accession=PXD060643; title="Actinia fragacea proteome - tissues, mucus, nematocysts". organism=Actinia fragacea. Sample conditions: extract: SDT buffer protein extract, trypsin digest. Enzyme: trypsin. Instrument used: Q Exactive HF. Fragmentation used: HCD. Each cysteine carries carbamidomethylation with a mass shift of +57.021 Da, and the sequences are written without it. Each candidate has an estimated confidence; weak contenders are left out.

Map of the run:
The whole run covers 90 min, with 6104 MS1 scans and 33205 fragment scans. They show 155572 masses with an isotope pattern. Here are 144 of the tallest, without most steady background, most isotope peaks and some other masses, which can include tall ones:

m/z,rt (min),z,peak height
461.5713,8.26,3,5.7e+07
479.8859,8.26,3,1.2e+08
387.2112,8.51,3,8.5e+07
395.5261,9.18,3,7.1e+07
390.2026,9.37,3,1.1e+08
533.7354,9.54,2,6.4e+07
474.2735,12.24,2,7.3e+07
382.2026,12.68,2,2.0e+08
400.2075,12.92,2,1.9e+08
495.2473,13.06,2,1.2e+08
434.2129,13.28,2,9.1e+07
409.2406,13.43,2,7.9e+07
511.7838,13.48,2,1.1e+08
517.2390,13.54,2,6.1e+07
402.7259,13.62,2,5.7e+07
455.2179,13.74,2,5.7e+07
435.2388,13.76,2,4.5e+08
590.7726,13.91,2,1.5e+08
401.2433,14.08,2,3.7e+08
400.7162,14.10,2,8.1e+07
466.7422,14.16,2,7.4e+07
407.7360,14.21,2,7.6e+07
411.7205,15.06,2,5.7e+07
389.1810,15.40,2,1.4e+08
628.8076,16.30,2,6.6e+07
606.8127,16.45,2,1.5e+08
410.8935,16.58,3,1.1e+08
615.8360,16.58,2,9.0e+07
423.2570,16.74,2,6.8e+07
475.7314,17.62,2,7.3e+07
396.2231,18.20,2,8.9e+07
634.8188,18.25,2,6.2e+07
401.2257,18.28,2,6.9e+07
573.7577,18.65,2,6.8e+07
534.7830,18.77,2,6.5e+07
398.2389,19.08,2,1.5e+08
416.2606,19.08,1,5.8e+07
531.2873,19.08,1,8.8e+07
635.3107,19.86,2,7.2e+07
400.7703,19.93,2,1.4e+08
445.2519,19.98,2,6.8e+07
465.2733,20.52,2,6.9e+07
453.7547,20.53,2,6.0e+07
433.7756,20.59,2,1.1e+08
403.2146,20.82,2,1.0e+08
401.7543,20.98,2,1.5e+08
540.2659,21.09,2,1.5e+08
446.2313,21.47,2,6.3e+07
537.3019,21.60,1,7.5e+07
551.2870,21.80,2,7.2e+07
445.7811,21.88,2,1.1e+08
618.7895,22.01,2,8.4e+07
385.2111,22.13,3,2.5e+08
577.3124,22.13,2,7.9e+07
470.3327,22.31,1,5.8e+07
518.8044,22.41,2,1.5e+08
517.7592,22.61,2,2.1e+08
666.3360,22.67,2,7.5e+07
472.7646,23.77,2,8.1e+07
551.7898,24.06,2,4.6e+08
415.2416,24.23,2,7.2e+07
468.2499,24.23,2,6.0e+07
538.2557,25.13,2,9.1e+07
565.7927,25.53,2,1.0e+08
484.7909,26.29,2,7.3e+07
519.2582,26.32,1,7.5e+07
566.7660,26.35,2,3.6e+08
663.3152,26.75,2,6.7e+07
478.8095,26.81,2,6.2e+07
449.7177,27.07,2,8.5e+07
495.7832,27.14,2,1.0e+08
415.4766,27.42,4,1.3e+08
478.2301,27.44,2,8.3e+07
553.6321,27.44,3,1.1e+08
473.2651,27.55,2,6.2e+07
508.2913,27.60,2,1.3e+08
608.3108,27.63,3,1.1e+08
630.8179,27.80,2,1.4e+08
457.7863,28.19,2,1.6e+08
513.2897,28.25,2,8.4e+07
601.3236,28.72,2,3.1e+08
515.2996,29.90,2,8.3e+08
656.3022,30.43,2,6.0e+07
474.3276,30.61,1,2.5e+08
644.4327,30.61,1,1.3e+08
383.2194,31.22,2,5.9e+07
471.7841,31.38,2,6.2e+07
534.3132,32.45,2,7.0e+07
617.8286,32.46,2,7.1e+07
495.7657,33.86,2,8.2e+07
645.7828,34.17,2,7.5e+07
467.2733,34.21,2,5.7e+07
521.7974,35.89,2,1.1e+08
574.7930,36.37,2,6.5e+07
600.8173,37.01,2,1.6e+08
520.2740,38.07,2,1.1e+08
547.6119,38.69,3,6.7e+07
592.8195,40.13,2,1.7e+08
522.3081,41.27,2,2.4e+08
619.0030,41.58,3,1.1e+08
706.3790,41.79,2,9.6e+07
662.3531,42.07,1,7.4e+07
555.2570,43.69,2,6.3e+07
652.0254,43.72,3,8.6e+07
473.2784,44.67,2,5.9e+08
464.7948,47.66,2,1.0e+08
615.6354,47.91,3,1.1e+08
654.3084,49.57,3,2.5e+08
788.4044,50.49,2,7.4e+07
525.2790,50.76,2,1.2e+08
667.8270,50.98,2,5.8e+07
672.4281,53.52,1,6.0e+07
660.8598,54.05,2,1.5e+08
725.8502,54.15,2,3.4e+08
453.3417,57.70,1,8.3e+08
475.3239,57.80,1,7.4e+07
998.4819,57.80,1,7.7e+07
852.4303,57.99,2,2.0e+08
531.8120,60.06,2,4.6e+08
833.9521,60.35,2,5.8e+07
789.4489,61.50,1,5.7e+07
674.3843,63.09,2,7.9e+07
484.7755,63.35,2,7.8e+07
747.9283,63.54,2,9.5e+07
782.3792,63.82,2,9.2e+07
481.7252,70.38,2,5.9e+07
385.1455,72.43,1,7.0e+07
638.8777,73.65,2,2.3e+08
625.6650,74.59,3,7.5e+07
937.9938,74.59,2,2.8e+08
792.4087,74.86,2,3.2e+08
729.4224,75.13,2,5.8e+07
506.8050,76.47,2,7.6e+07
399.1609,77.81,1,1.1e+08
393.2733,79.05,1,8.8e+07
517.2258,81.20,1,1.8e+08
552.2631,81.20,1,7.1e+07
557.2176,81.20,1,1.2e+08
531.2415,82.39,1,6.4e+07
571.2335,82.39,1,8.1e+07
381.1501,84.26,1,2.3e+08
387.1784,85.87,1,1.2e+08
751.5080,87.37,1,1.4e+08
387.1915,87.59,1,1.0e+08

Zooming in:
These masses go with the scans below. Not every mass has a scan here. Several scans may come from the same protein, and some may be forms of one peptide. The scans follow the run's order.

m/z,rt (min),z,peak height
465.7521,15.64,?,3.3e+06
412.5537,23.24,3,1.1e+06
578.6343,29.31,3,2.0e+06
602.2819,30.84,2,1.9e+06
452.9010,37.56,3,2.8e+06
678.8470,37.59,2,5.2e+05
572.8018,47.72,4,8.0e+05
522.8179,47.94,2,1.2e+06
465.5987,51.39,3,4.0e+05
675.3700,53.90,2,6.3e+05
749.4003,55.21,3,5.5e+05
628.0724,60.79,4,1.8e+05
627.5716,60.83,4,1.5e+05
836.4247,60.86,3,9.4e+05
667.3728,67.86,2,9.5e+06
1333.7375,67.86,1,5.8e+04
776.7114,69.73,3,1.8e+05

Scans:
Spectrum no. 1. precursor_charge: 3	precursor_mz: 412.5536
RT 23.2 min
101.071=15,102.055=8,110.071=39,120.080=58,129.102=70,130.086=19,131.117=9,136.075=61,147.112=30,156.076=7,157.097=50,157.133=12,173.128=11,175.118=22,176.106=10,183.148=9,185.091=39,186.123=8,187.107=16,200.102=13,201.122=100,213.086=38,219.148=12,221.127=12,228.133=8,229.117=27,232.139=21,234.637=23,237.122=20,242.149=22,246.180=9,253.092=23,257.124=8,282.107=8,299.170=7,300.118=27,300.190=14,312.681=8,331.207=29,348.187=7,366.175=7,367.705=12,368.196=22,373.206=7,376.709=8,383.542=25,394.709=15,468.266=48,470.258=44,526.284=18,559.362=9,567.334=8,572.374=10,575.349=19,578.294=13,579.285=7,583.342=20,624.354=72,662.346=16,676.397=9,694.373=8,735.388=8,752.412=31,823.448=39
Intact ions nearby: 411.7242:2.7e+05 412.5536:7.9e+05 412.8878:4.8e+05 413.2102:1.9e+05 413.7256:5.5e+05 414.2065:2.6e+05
Candidates:
  SPDIAQGVHVGR (confidence 99%)
Protein: S-adenosylmethionine synthase (LOC116303935, A0A6P8IT12, Actinia tenebrosa)
Marked peaks: 624.354 y6, 157.097 a2, 468.266 y4, 185.091 b2, 110.071 imm(H), 823.448 y8, 752.412 y7, 331.207 y3, 300.118 b3, 383.542 y11^3, 234.637 y4^2, 175.118 y1, 368.196 y7-NH3^2, 232.139 y2, 526.284 y10^2, 101.071 imm(Q), 312.681 y6^2, 282.107 b3-H2O, 567.334 y5, 735.388 y7-NH3, 376.709 y7^2, 257.124 internal AQG

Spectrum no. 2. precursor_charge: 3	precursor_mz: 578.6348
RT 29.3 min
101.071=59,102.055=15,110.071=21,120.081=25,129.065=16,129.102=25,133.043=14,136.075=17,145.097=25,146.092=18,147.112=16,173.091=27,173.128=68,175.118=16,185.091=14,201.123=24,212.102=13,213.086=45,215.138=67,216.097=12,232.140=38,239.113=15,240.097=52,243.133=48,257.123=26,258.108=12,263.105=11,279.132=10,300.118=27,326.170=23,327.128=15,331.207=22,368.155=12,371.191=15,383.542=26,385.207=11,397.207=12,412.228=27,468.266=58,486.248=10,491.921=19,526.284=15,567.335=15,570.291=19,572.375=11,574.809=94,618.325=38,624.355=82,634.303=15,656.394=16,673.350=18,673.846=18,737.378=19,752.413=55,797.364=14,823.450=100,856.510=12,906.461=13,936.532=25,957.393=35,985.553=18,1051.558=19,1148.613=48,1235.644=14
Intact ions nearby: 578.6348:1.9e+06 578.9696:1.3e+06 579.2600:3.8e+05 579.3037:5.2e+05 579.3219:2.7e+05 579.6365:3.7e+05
Relative to scan 1, the neutral mass is about 498.24 Da heavier. Recurring here: scan 1's y2, y3, y4, y5, y6, y7, y8 and y10^2.
Candidates:
  IEQQSPDIAQGVHVGR (confidence 99%)
Protein: S-adenosylmethionine synthase (LOC116303935, A0A6P8IT12, Actinia tenebrosa)
Marked peaks: 823.450 y8, 574.809 y11^2, 624.355 y6, 215.138 a2, 101.071 imm(Q), 468.266 y4, 752.413 y7, 240.097 internal EQ-H2O, 243.133 b2, 1148.613 y11, 213.086 internal PD, 618.325 y12^2, 232.140 y2, 300.118 internal SPD, 412.228 y8^2, 257.123 internal QQ, 936.532 y9, 326.170 internal PDI, 331.207 y3, 110.071 imm(H), 1051.558 y10, 737.378 y14-H2O^2, 673.846 y13-NH3^2, 673.350 y13-H2O^2, 175.118 y1, 567.335 y5, 371.191 b3, 102.055 imm(E), 526.284 y10^2, 1235.644 y12, 185.091 internal SP, 397.207 internal PDIA, 216.097 internal QS, 258.108 internal EQ

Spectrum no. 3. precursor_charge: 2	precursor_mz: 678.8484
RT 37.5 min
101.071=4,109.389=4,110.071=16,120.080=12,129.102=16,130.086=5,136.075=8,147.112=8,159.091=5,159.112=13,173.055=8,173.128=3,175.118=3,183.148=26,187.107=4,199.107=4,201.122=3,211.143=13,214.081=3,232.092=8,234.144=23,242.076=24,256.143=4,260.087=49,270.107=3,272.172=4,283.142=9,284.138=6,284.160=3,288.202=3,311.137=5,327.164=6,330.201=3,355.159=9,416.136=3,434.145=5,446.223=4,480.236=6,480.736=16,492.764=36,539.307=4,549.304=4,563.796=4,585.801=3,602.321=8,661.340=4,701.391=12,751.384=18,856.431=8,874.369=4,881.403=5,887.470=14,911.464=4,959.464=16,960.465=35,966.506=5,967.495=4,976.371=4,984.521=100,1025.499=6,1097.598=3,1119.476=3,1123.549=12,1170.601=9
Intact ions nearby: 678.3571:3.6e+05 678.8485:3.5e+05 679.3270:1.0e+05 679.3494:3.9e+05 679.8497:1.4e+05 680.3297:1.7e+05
Candidates:
  DGSLPWVRPDSK (confidence 99%)
Protein: S-adenosylmethionine synthase (LOC116303935, A0A6P8IT12, Actinia tenebrosa)
Marked peaks: 984.521 y8, 260.087 b3, 492.764 y8^2, 183.148 internal LP-CO, 242.076 b3-H2O, 234.144 y2, 751.384 internal PWVRPD, 129.102 y1-H2O, 887.470 y7, 211.143 internal LP, 701.391 y6, 1123.549 b10, 355.159 b4-H2O, 602.321 y5, 147.112 y1, 232.092 a3, 173.055 b2, 284.138 internal PW, 159.091 imm(W), 966.506 y8-H2O, 130.086 y1-NH3, 446.223 y4, 256.143 internal PW-CO, 539.307 internal PWVR, 549.304 y9^2, 967.495 y8-NH3, 911.464 b8, 1097.598 y9, 201.122 internal SL, 173.128 internal SL-CO

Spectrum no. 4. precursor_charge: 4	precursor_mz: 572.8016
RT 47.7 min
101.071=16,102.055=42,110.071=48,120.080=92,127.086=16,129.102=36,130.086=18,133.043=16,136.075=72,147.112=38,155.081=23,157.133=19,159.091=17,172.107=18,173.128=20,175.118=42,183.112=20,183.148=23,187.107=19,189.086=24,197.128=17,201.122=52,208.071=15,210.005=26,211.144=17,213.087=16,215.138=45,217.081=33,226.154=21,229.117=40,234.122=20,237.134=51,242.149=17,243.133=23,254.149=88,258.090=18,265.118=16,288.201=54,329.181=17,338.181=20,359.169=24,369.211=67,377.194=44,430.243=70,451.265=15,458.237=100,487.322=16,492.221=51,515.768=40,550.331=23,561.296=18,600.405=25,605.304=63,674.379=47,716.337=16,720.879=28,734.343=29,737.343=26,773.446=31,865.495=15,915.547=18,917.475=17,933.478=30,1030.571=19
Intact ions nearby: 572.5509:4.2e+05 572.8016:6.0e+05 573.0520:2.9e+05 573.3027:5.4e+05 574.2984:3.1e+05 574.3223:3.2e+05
Candidates:
  VHTIVISVQHDPNIELDAMR via the M+1 peak (confidence 99%)
Protein: S-adenosylmethionine synthase (LOC116303935, A0A6P8IT12, Actinia tenebrosa)
Marked peaks: 605.304 y5, 492.221 y4, 237.134 b2, 110.071 imm(H), 377.194 y3, 175.118 y1, 102.055 imm(E), 734.343 y6, 720.879 b13^2, 550.331 b5, 338.181 b3, 101.071 imm(Q), 716.337 y6-H2O, 451.265 b4

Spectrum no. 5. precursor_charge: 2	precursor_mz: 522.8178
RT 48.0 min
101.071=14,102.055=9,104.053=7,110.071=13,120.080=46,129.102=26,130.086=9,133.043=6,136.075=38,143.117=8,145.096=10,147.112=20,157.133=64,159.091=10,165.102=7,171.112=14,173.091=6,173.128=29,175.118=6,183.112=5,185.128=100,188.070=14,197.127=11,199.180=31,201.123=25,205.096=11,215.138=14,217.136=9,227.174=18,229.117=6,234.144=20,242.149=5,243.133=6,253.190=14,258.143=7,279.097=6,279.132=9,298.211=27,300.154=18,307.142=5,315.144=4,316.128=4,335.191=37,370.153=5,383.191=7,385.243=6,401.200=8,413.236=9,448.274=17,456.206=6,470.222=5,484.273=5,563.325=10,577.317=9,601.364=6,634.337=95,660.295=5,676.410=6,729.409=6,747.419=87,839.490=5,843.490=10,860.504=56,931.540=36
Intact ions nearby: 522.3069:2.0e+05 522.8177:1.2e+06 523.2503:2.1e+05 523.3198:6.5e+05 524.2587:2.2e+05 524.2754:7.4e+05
Candidates:
  IAILGEITSK (confidence 99%)
Protein: S-adenosylmethionine synthase (LOC116303935, A0A6P8IT12, Actinia tenebrosa)
Marked peaks: 185.128 b2, 634.337 y6, 747.419 y7, 157.133 a2, 860.504 y8, 335.191 y3, 931.540 y9, 199.180 internal IL-CO, 298.211 b3, 129.102 y1-H2O, 147.112 y1, 234.144 y2, 227.174 internal IL, 300.154 internal LGE, 448.274 y4, 171.112 internal LG, 215.138 internal IT, 197.127 internal IT-H2O, 130.086 y1-NH3, 413.236 internal ILGE, 102.055 imm(E), 577.317 y5, 401.200 internal GEIT, 143.117 internal LG-CO, 243.133 internal EI, 729.409 y7-H2O

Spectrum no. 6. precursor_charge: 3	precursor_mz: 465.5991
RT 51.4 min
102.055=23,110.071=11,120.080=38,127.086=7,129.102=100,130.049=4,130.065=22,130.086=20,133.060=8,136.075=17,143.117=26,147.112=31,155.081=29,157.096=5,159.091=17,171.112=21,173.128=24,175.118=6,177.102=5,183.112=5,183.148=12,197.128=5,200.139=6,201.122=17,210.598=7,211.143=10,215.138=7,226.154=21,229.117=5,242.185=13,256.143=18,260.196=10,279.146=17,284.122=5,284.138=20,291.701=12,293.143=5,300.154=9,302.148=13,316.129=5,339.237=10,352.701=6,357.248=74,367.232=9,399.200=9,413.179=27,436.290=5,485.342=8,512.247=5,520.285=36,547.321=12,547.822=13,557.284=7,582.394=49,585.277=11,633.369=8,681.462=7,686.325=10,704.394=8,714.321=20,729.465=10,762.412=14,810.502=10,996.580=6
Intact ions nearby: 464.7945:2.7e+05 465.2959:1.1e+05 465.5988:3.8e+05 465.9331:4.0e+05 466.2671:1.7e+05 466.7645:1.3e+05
Candidates:
  PGFPWEVPKPLK (confidence 99%)
Protein: S-adenosylmethionine synthase (LOC116303935, A0A6P8IT12, Actinia tenebrosa)
Marked peaks: 129.102 y1-H2O, 357.248 y3, 582.394 y5, 120.080 imm(F), 147.112 y1, 155.081 b2, 413.179 internal PWE, 102.055 imm(E), 226.154 internal PK, 714.321 b6, 284.138 b3-H2O, 130.086 y1-NH3, 159.091 imm(W), 201.122 internal EV-CO, 242.185 y2-H2O, 547.822 y9^2 iso1, 302.148 b3, 291.701 y5^2, 183.148 internal PL-CO, 547.321 y9^2, 585.277 b5, 211.143 internal PL, 339.237 y3-H2O, 260.196 y2, 810.502 y7, 686.325 a6, 399.200 b4, 485.342 y4, 681.462 y6, 127.086 a2, 557.284 a5, 996.580 y8, 316.129 internal WE, 436.290 internal PKPL, 229.117 internal EV, 512.247 internal PWEV, 197.128 internal VP

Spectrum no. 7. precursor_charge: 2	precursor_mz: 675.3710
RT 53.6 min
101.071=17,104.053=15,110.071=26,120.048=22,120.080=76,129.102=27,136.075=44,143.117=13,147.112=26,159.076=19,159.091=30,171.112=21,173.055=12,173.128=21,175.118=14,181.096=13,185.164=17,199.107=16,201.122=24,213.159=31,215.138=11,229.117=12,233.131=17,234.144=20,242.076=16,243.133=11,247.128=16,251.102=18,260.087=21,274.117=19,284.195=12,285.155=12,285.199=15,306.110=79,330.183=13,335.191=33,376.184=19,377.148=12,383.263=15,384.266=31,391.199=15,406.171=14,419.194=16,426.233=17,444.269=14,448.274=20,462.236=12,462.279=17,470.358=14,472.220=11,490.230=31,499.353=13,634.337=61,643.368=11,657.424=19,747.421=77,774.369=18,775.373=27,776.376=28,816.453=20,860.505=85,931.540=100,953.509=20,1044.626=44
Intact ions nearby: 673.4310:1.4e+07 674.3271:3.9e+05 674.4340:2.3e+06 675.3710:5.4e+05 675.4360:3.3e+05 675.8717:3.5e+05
Compared with scan 5, this peptide measures about 305.11 Da heavier. Shared peaks include that scan's y1, y2, y3, y4, y6, y7, y8 and y9. Moved by the same mass: scan 5's b2 to 490.230 (b5 here).
Candidates:
  TGM[Oxidation]IAILGEITSK (confidence 99%)
Protein: S-adenosylmethionine synthase (LOC116303935, A0A6P8IT12, Actinia tenebrosa)
Marked peaks: 931.540 y9, 860.505 y8, 306.110 b3, 747.421 y7, 634.337 y6, 1044.626 y10, 335.191 y3, 490.230 b5, 129.102 y1-H2O, 147.112 y1, 171.112 internal LG, 448.274 y4, 234.144 y2, 159.076 b2, 426.233 b5-CH4SO, 419.194 b4, 104.053 imm(M), 391.199 a4, 143.117 internal LG-CO, 462.236 a5, 284.195 internal ILG, 472.220 b5-H2O, 215.138 internal IT, 643.368 parent-CH4SO^2, 243.133 internal EI

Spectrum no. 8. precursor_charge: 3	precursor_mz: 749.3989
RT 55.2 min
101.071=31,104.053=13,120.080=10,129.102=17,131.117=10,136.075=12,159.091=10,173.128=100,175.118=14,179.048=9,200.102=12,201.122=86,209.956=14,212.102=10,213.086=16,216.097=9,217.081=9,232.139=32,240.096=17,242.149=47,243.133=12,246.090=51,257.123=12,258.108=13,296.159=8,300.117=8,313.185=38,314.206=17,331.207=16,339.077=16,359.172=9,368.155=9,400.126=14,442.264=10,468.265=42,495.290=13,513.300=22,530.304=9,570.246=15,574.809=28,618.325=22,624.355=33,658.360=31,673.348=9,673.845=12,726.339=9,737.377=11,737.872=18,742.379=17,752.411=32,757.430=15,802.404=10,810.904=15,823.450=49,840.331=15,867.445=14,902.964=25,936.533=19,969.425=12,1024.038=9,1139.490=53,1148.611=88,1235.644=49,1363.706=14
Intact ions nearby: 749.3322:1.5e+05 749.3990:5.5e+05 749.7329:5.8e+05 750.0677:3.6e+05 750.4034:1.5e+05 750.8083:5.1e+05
Compared with scan 2, this peptide measures about 512.29 Da heavier. Shared peaks include scan 2's y6, y7, y8, y9, y11, y11^2, y12 and y12^2.
Candidates:
  TVLQAIEQQSPDIAQGVHVGR (confidence 99%)
Protein: S-adenosylmethionine synthase (LOC116303935, A0A6P8IT12, Actinia tenebrosa)
Marked peaks: 173.128 a2, 1148.611 y11, 201.122 b2, 823.450 y8, 1235.644 y12, 242.149 internal LQ, 468.265 y4, 313.185 internal LQA, 624.355 y6, 232.139 y2, 752.411 y7, 101.071 imm(Q), 574.809 y11^2, 902.964 y17^2, 618.325 y12^2, 513.300 b5, 936.533 y9, 737.872 y14-NH3^2, 240.096 internal EQ-H2O, 314.206 b3, 331.207 y3, 213.086 internal PD, 810.904 y15^2, 867.445 y16^2, 1363.706 y13, 175.118 y1, 495.290 b5-H2O, 258.108 internal EQ, 673.845 y13-NH3^2, 200.102 internal QA, 257.123 internal QQ, 243.133 internal IE, 737.377 y14-H2O^2, 442.264 b4, 673.348 y13-H2O^2, 216.097 internal QS, 300.117 internal SPD

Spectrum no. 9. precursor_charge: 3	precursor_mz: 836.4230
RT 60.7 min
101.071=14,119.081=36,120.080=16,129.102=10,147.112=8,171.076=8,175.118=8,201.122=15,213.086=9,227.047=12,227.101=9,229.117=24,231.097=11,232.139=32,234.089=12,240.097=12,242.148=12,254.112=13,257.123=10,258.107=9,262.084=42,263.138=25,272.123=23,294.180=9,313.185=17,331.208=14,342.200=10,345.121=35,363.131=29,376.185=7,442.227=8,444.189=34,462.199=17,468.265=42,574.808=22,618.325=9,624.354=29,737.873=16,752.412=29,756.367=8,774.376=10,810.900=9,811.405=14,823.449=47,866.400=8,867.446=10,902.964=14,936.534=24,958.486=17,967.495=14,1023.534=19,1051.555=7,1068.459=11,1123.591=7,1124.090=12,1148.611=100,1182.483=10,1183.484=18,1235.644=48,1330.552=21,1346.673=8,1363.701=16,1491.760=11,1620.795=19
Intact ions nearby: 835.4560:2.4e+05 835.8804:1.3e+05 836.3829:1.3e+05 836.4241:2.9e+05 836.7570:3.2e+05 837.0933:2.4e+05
Against scan 8, the neutral mass is about 261.07 Da heavier. Recurring here: that scan's y11, y11^2, y12, y12^2, y13, y15^2, y16^2 and y17^2. Shifted by that mass: that scan's b2 to 462.199 (b4 here), b5 to 774.376 (b7 here).
Candidates:
  TCTVLQAIEQQSPDIAQGVHVGR (confidence 99%)
Protein: S-adenosylmethionine synthase (LOC116303935, A0A6P8IT12, Actinia tenebrosa)
Marked peaks: 1148.611 y11, 1235.644 y12, 823.449 y8, 468.265 y4, 262.084 b2, 345.121 b3-H2O, 444.189 b4-H2O, 232.139 y2, 752.412 y7, 363.131 b3, 624.354 y6, 229.117 internal DI, 936.534 y9, 574.808 y11^2, 1023.534 y19^2, 1620.795 y15, 462.199 b4, 958.486 y18-NH3^2, 313.185 internal LQA, 1363.701 y13, 737.873 y14-NH3^2, 201.122 internal TV, 101.071 imm(Q), 331.208 y3, 811.405 y15^2 iso1, 902.964 y17^2, 240.097 internal EQ-H2O, 1124.090 y21^2 iso1, 242.148 internal LQ, 234.089 a2, 1491.760 y14, 867.446 y16^2, 257.123 internal QQ, 774.376 b7, 618.325 y12^2, 810.900 y15^2, 213.086 internal PD, 258.107 internal EQ, 175.118 y1, 1346.673 y13-NH3, 756.367 b7-H2O, 442.227 internal QAIE, 1123.591 y21^2, 1051.555 y10

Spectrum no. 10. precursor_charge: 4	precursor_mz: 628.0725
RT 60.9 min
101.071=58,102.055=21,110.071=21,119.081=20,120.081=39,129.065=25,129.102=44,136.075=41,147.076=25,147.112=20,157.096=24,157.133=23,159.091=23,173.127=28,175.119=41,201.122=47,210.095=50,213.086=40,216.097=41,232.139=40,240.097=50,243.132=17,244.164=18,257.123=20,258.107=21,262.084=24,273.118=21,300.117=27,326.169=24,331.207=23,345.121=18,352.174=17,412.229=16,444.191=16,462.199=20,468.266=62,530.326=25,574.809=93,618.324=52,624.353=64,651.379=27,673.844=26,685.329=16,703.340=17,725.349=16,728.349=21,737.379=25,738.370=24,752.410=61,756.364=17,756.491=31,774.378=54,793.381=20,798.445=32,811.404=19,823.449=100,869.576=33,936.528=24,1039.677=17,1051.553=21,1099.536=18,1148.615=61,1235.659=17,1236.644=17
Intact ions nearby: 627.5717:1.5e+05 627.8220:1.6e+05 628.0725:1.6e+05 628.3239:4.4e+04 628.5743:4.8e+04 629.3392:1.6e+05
Candidates:
  TCTVLQAIEQQSPDIAQGVHVGR via the M+2 peak (confidence 98%)
Protein: S-adenosylmethionine synthase (LOC116303935, A0A6P8IT12, Actinia tenebrosa)
Marked peaks: 823.449 y8, 574.809 y11^2, 624.353 y6, 468.266 y4, 1148.615 y11, 752.410 y7, 101.071 imm(Q), 774.378 b7, 618.324 y12^2, 240.097 internal EQ-H2O, 201.122 internal TV, 129.102 internal GV-CO, 216.097 internal QS, 175.119 y1, 232.139 y2, 213.086 internal PD, 173.127 internal TV-CO, 300.117 internal SPD, 673.844 y13-NH3^2, 737.379 y14-H2O^2, 326.169 internal PDI, 157.096 internal GV, 262.084 b2, 936.528 y9, 331.207 y3, 1051.553 y10, 110.071 imm(H), 102.055 imm(E), 258.107 internal EQ, 257.123 internal QQ, 462.199 b4, 345.121 b3-H2O, 756.364 b7-H2O, 703.340 b6, 243.132 internal IE, 444.191 b4-H2O, 412.229 y8^2, 685.329 b6-H2O

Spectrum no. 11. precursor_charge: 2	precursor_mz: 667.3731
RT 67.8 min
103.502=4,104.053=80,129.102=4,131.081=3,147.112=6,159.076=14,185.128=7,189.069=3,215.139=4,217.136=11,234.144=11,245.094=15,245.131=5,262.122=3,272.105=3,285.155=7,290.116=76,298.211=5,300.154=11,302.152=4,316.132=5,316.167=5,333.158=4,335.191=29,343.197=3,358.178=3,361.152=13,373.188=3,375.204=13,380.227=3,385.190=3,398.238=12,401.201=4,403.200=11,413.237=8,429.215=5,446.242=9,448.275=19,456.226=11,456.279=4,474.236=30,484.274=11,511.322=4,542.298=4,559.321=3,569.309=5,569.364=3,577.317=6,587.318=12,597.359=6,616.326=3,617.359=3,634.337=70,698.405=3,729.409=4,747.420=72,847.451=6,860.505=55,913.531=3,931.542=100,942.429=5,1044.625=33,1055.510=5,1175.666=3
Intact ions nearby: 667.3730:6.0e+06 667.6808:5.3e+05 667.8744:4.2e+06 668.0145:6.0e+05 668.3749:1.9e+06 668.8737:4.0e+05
Compared with scan 7, the neutral mass is about 16.00 Da lighter. Recurring here: scan 7's y2, y3, y4, y6, y7, y8, y9 and y10. Shifted by that mass: that scan's b3 to 290.116, b4 to 403.200, b5 to 474.236.
Candidates:
  TGMIAILGEITSK (confidence 99%)
Protein: S-adenosylmethionine synthase (LOC116303935, A0A6P8IT12, Actinia tenebrosa)
Marked peaks: 931.542 y9, 104.053 imm(M), 290.116 b3, 747.420 y7, 634.337 y6, 860.505 y8, 1044.625 y10, 474.236 b5, 335.191 y3, 448.275 y4, 159.076 b2, 375.204 a4, 587.318 b6, 234.144 y2, 403.200 b4, 456.226 b5-H2O, 300.154 internal LGE, 217.136 internal MI-CO, 446.242 a5, 413.237 internal ILGE, 185.128 internal IA, 577.317 y5, 147.112 y1, 569.309 b6-H2O, 245.131 internal MI, 298.211 internal IAI, 316.167 internal MIA, 401.201 internal GEIT, 729.409 y7-H2O, 129.102 y1-H2O, 215.139 internal IT, 302.152 internal GMI, 373.188 internal GMIA, 559.321 a6, 262.122 a3, 913.531 y9-H2O, 272.105 b3-H2O, 385.190 b4-H2O, 1175.666 y11, 616.326 y6-H2O, 131.081 a2, 189.069 internal GM

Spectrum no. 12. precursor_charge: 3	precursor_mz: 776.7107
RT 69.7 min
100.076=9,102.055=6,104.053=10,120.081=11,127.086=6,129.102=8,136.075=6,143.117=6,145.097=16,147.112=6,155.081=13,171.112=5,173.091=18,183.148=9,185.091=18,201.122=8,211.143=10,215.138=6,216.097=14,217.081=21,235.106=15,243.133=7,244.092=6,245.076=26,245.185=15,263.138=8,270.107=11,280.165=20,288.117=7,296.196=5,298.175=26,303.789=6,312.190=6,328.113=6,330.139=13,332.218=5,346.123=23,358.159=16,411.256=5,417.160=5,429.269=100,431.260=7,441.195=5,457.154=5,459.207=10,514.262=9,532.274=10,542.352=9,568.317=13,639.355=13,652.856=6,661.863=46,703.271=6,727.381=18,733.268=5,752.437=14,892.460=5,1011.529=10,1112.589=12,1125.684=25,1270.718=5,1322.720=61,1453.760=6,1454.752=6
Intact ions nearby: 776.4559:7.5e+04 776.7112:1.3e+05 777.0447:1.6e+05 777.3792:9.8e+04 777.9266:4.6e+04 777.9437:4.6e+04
Candidates:
  ATDETDELMPLTCVLAHGLNK (confidence 99%)
Protein: S-adenosylmethionine synthase (LOC116303935, A0A6P8IT12, Actinia tenebrosa)
Marked peaks: 1322.720 y12, 661.863 y12^2, 346.123 internal TDE, 727.381 y13^2, 173.091 b2, 145.097 a2, 358.159 internal DEL, 752.437 y7, 639.355 y6, 568.317 y5, 155.081 b2-H2O, 1112.589 y10, 270.107 b3-H2O, 1011.529 y9, 104.053 imm(M), 459.207 internal TDEL, 129.102 y1-H2O, 431.260 y4, 288.117 b3, 652.856 y12-H2O^2, 147.112 y1, 1454.752 y13 iso1, 312.190 internal PLT, 1453.760 y13, 102.055 imm(E), 328.113 internal TDE-H2O, 417.160 b4

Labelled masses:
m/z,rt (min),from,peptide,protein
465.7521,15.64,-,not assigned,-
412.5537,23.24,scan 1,SPDIAQGVHVGR,S-adenosylmethionine synthase (A0A6P8IT12)
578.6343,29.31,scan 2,IEQQSPDIAQGVHVGR,S-adenosylmethionine synthase (A0A6P8IT12)
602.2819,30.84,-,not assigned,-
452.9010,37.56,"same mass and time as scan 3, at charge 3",DGSLPWVRPDSK,S-adenosylmethionine synthase (A0A6P8IT12)
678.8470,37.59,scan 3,DGSLPWVRPDSK,S-adenosylmethionine synthase (A0A6P8IT12)
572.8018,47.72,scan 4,VHTIVISVQHDPNIELDAMR via the M+1 peak,S-adenosylmethionine synthase (A0A6P8IT12)
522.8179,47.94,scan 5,IAILGEITSK,S-adenosylmethionine synthase (A0A6P8IT12)
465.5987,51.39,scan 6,PGFPWEVPKPLK,S-adenosylmethionine synthase (A0A6P8IT12)
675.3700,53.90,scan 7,TGM[Oxidation]IAILGEITSK,S-adenosylmethionine synthase (A0A6P8IT12)
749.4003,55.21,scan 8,TVLQAIEQQSPDIAQGVHVGR,S-adenosylmethionine synthase (A0A6P8IT12)
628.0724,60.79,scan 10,TCTVLQAIEQQSPDIAQGVHVGR via the M+2 peak,S-adenosylmethionine synthase (A0A6P8IT12)
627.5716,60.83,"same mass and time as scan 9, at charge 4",TCTVLQAIEQQSPDIAQGVHVGR,S-adenosylmethionine synthase (A0A6P8IT12)
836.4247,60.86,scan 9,TCTVLQAIEQQSPDIAQGVHVGR,S-adenosylmethionine synthase (A0A6P8IT12)
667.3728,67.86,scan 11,TGMIAILGEITSK,S-adenosylmethionine synthase (A0A6P8IT12)
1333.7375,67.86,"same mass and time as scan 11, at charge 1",TGMIAILGEITSK,S-adenosylmethionine synthase (A0A6P8IT12)
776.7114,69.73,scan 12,ATDETDELMPLTCVLAHGLNK,S-adenosylmethionine synthase (A0A6P8IT12)

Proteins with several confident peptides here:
- Scans 1, 2, 3, 4, 5, 6, 7, 8, 9, 10, 11 and 12: 10 peptides of S-adenosylmethionine synthase (LOC116303935, A0A6P8IT12, Actinia tenebrosa). These scans cover residues 75-87, 116-138, 155-175, 183-194, 213-232 and 395-406 of its 426 residues.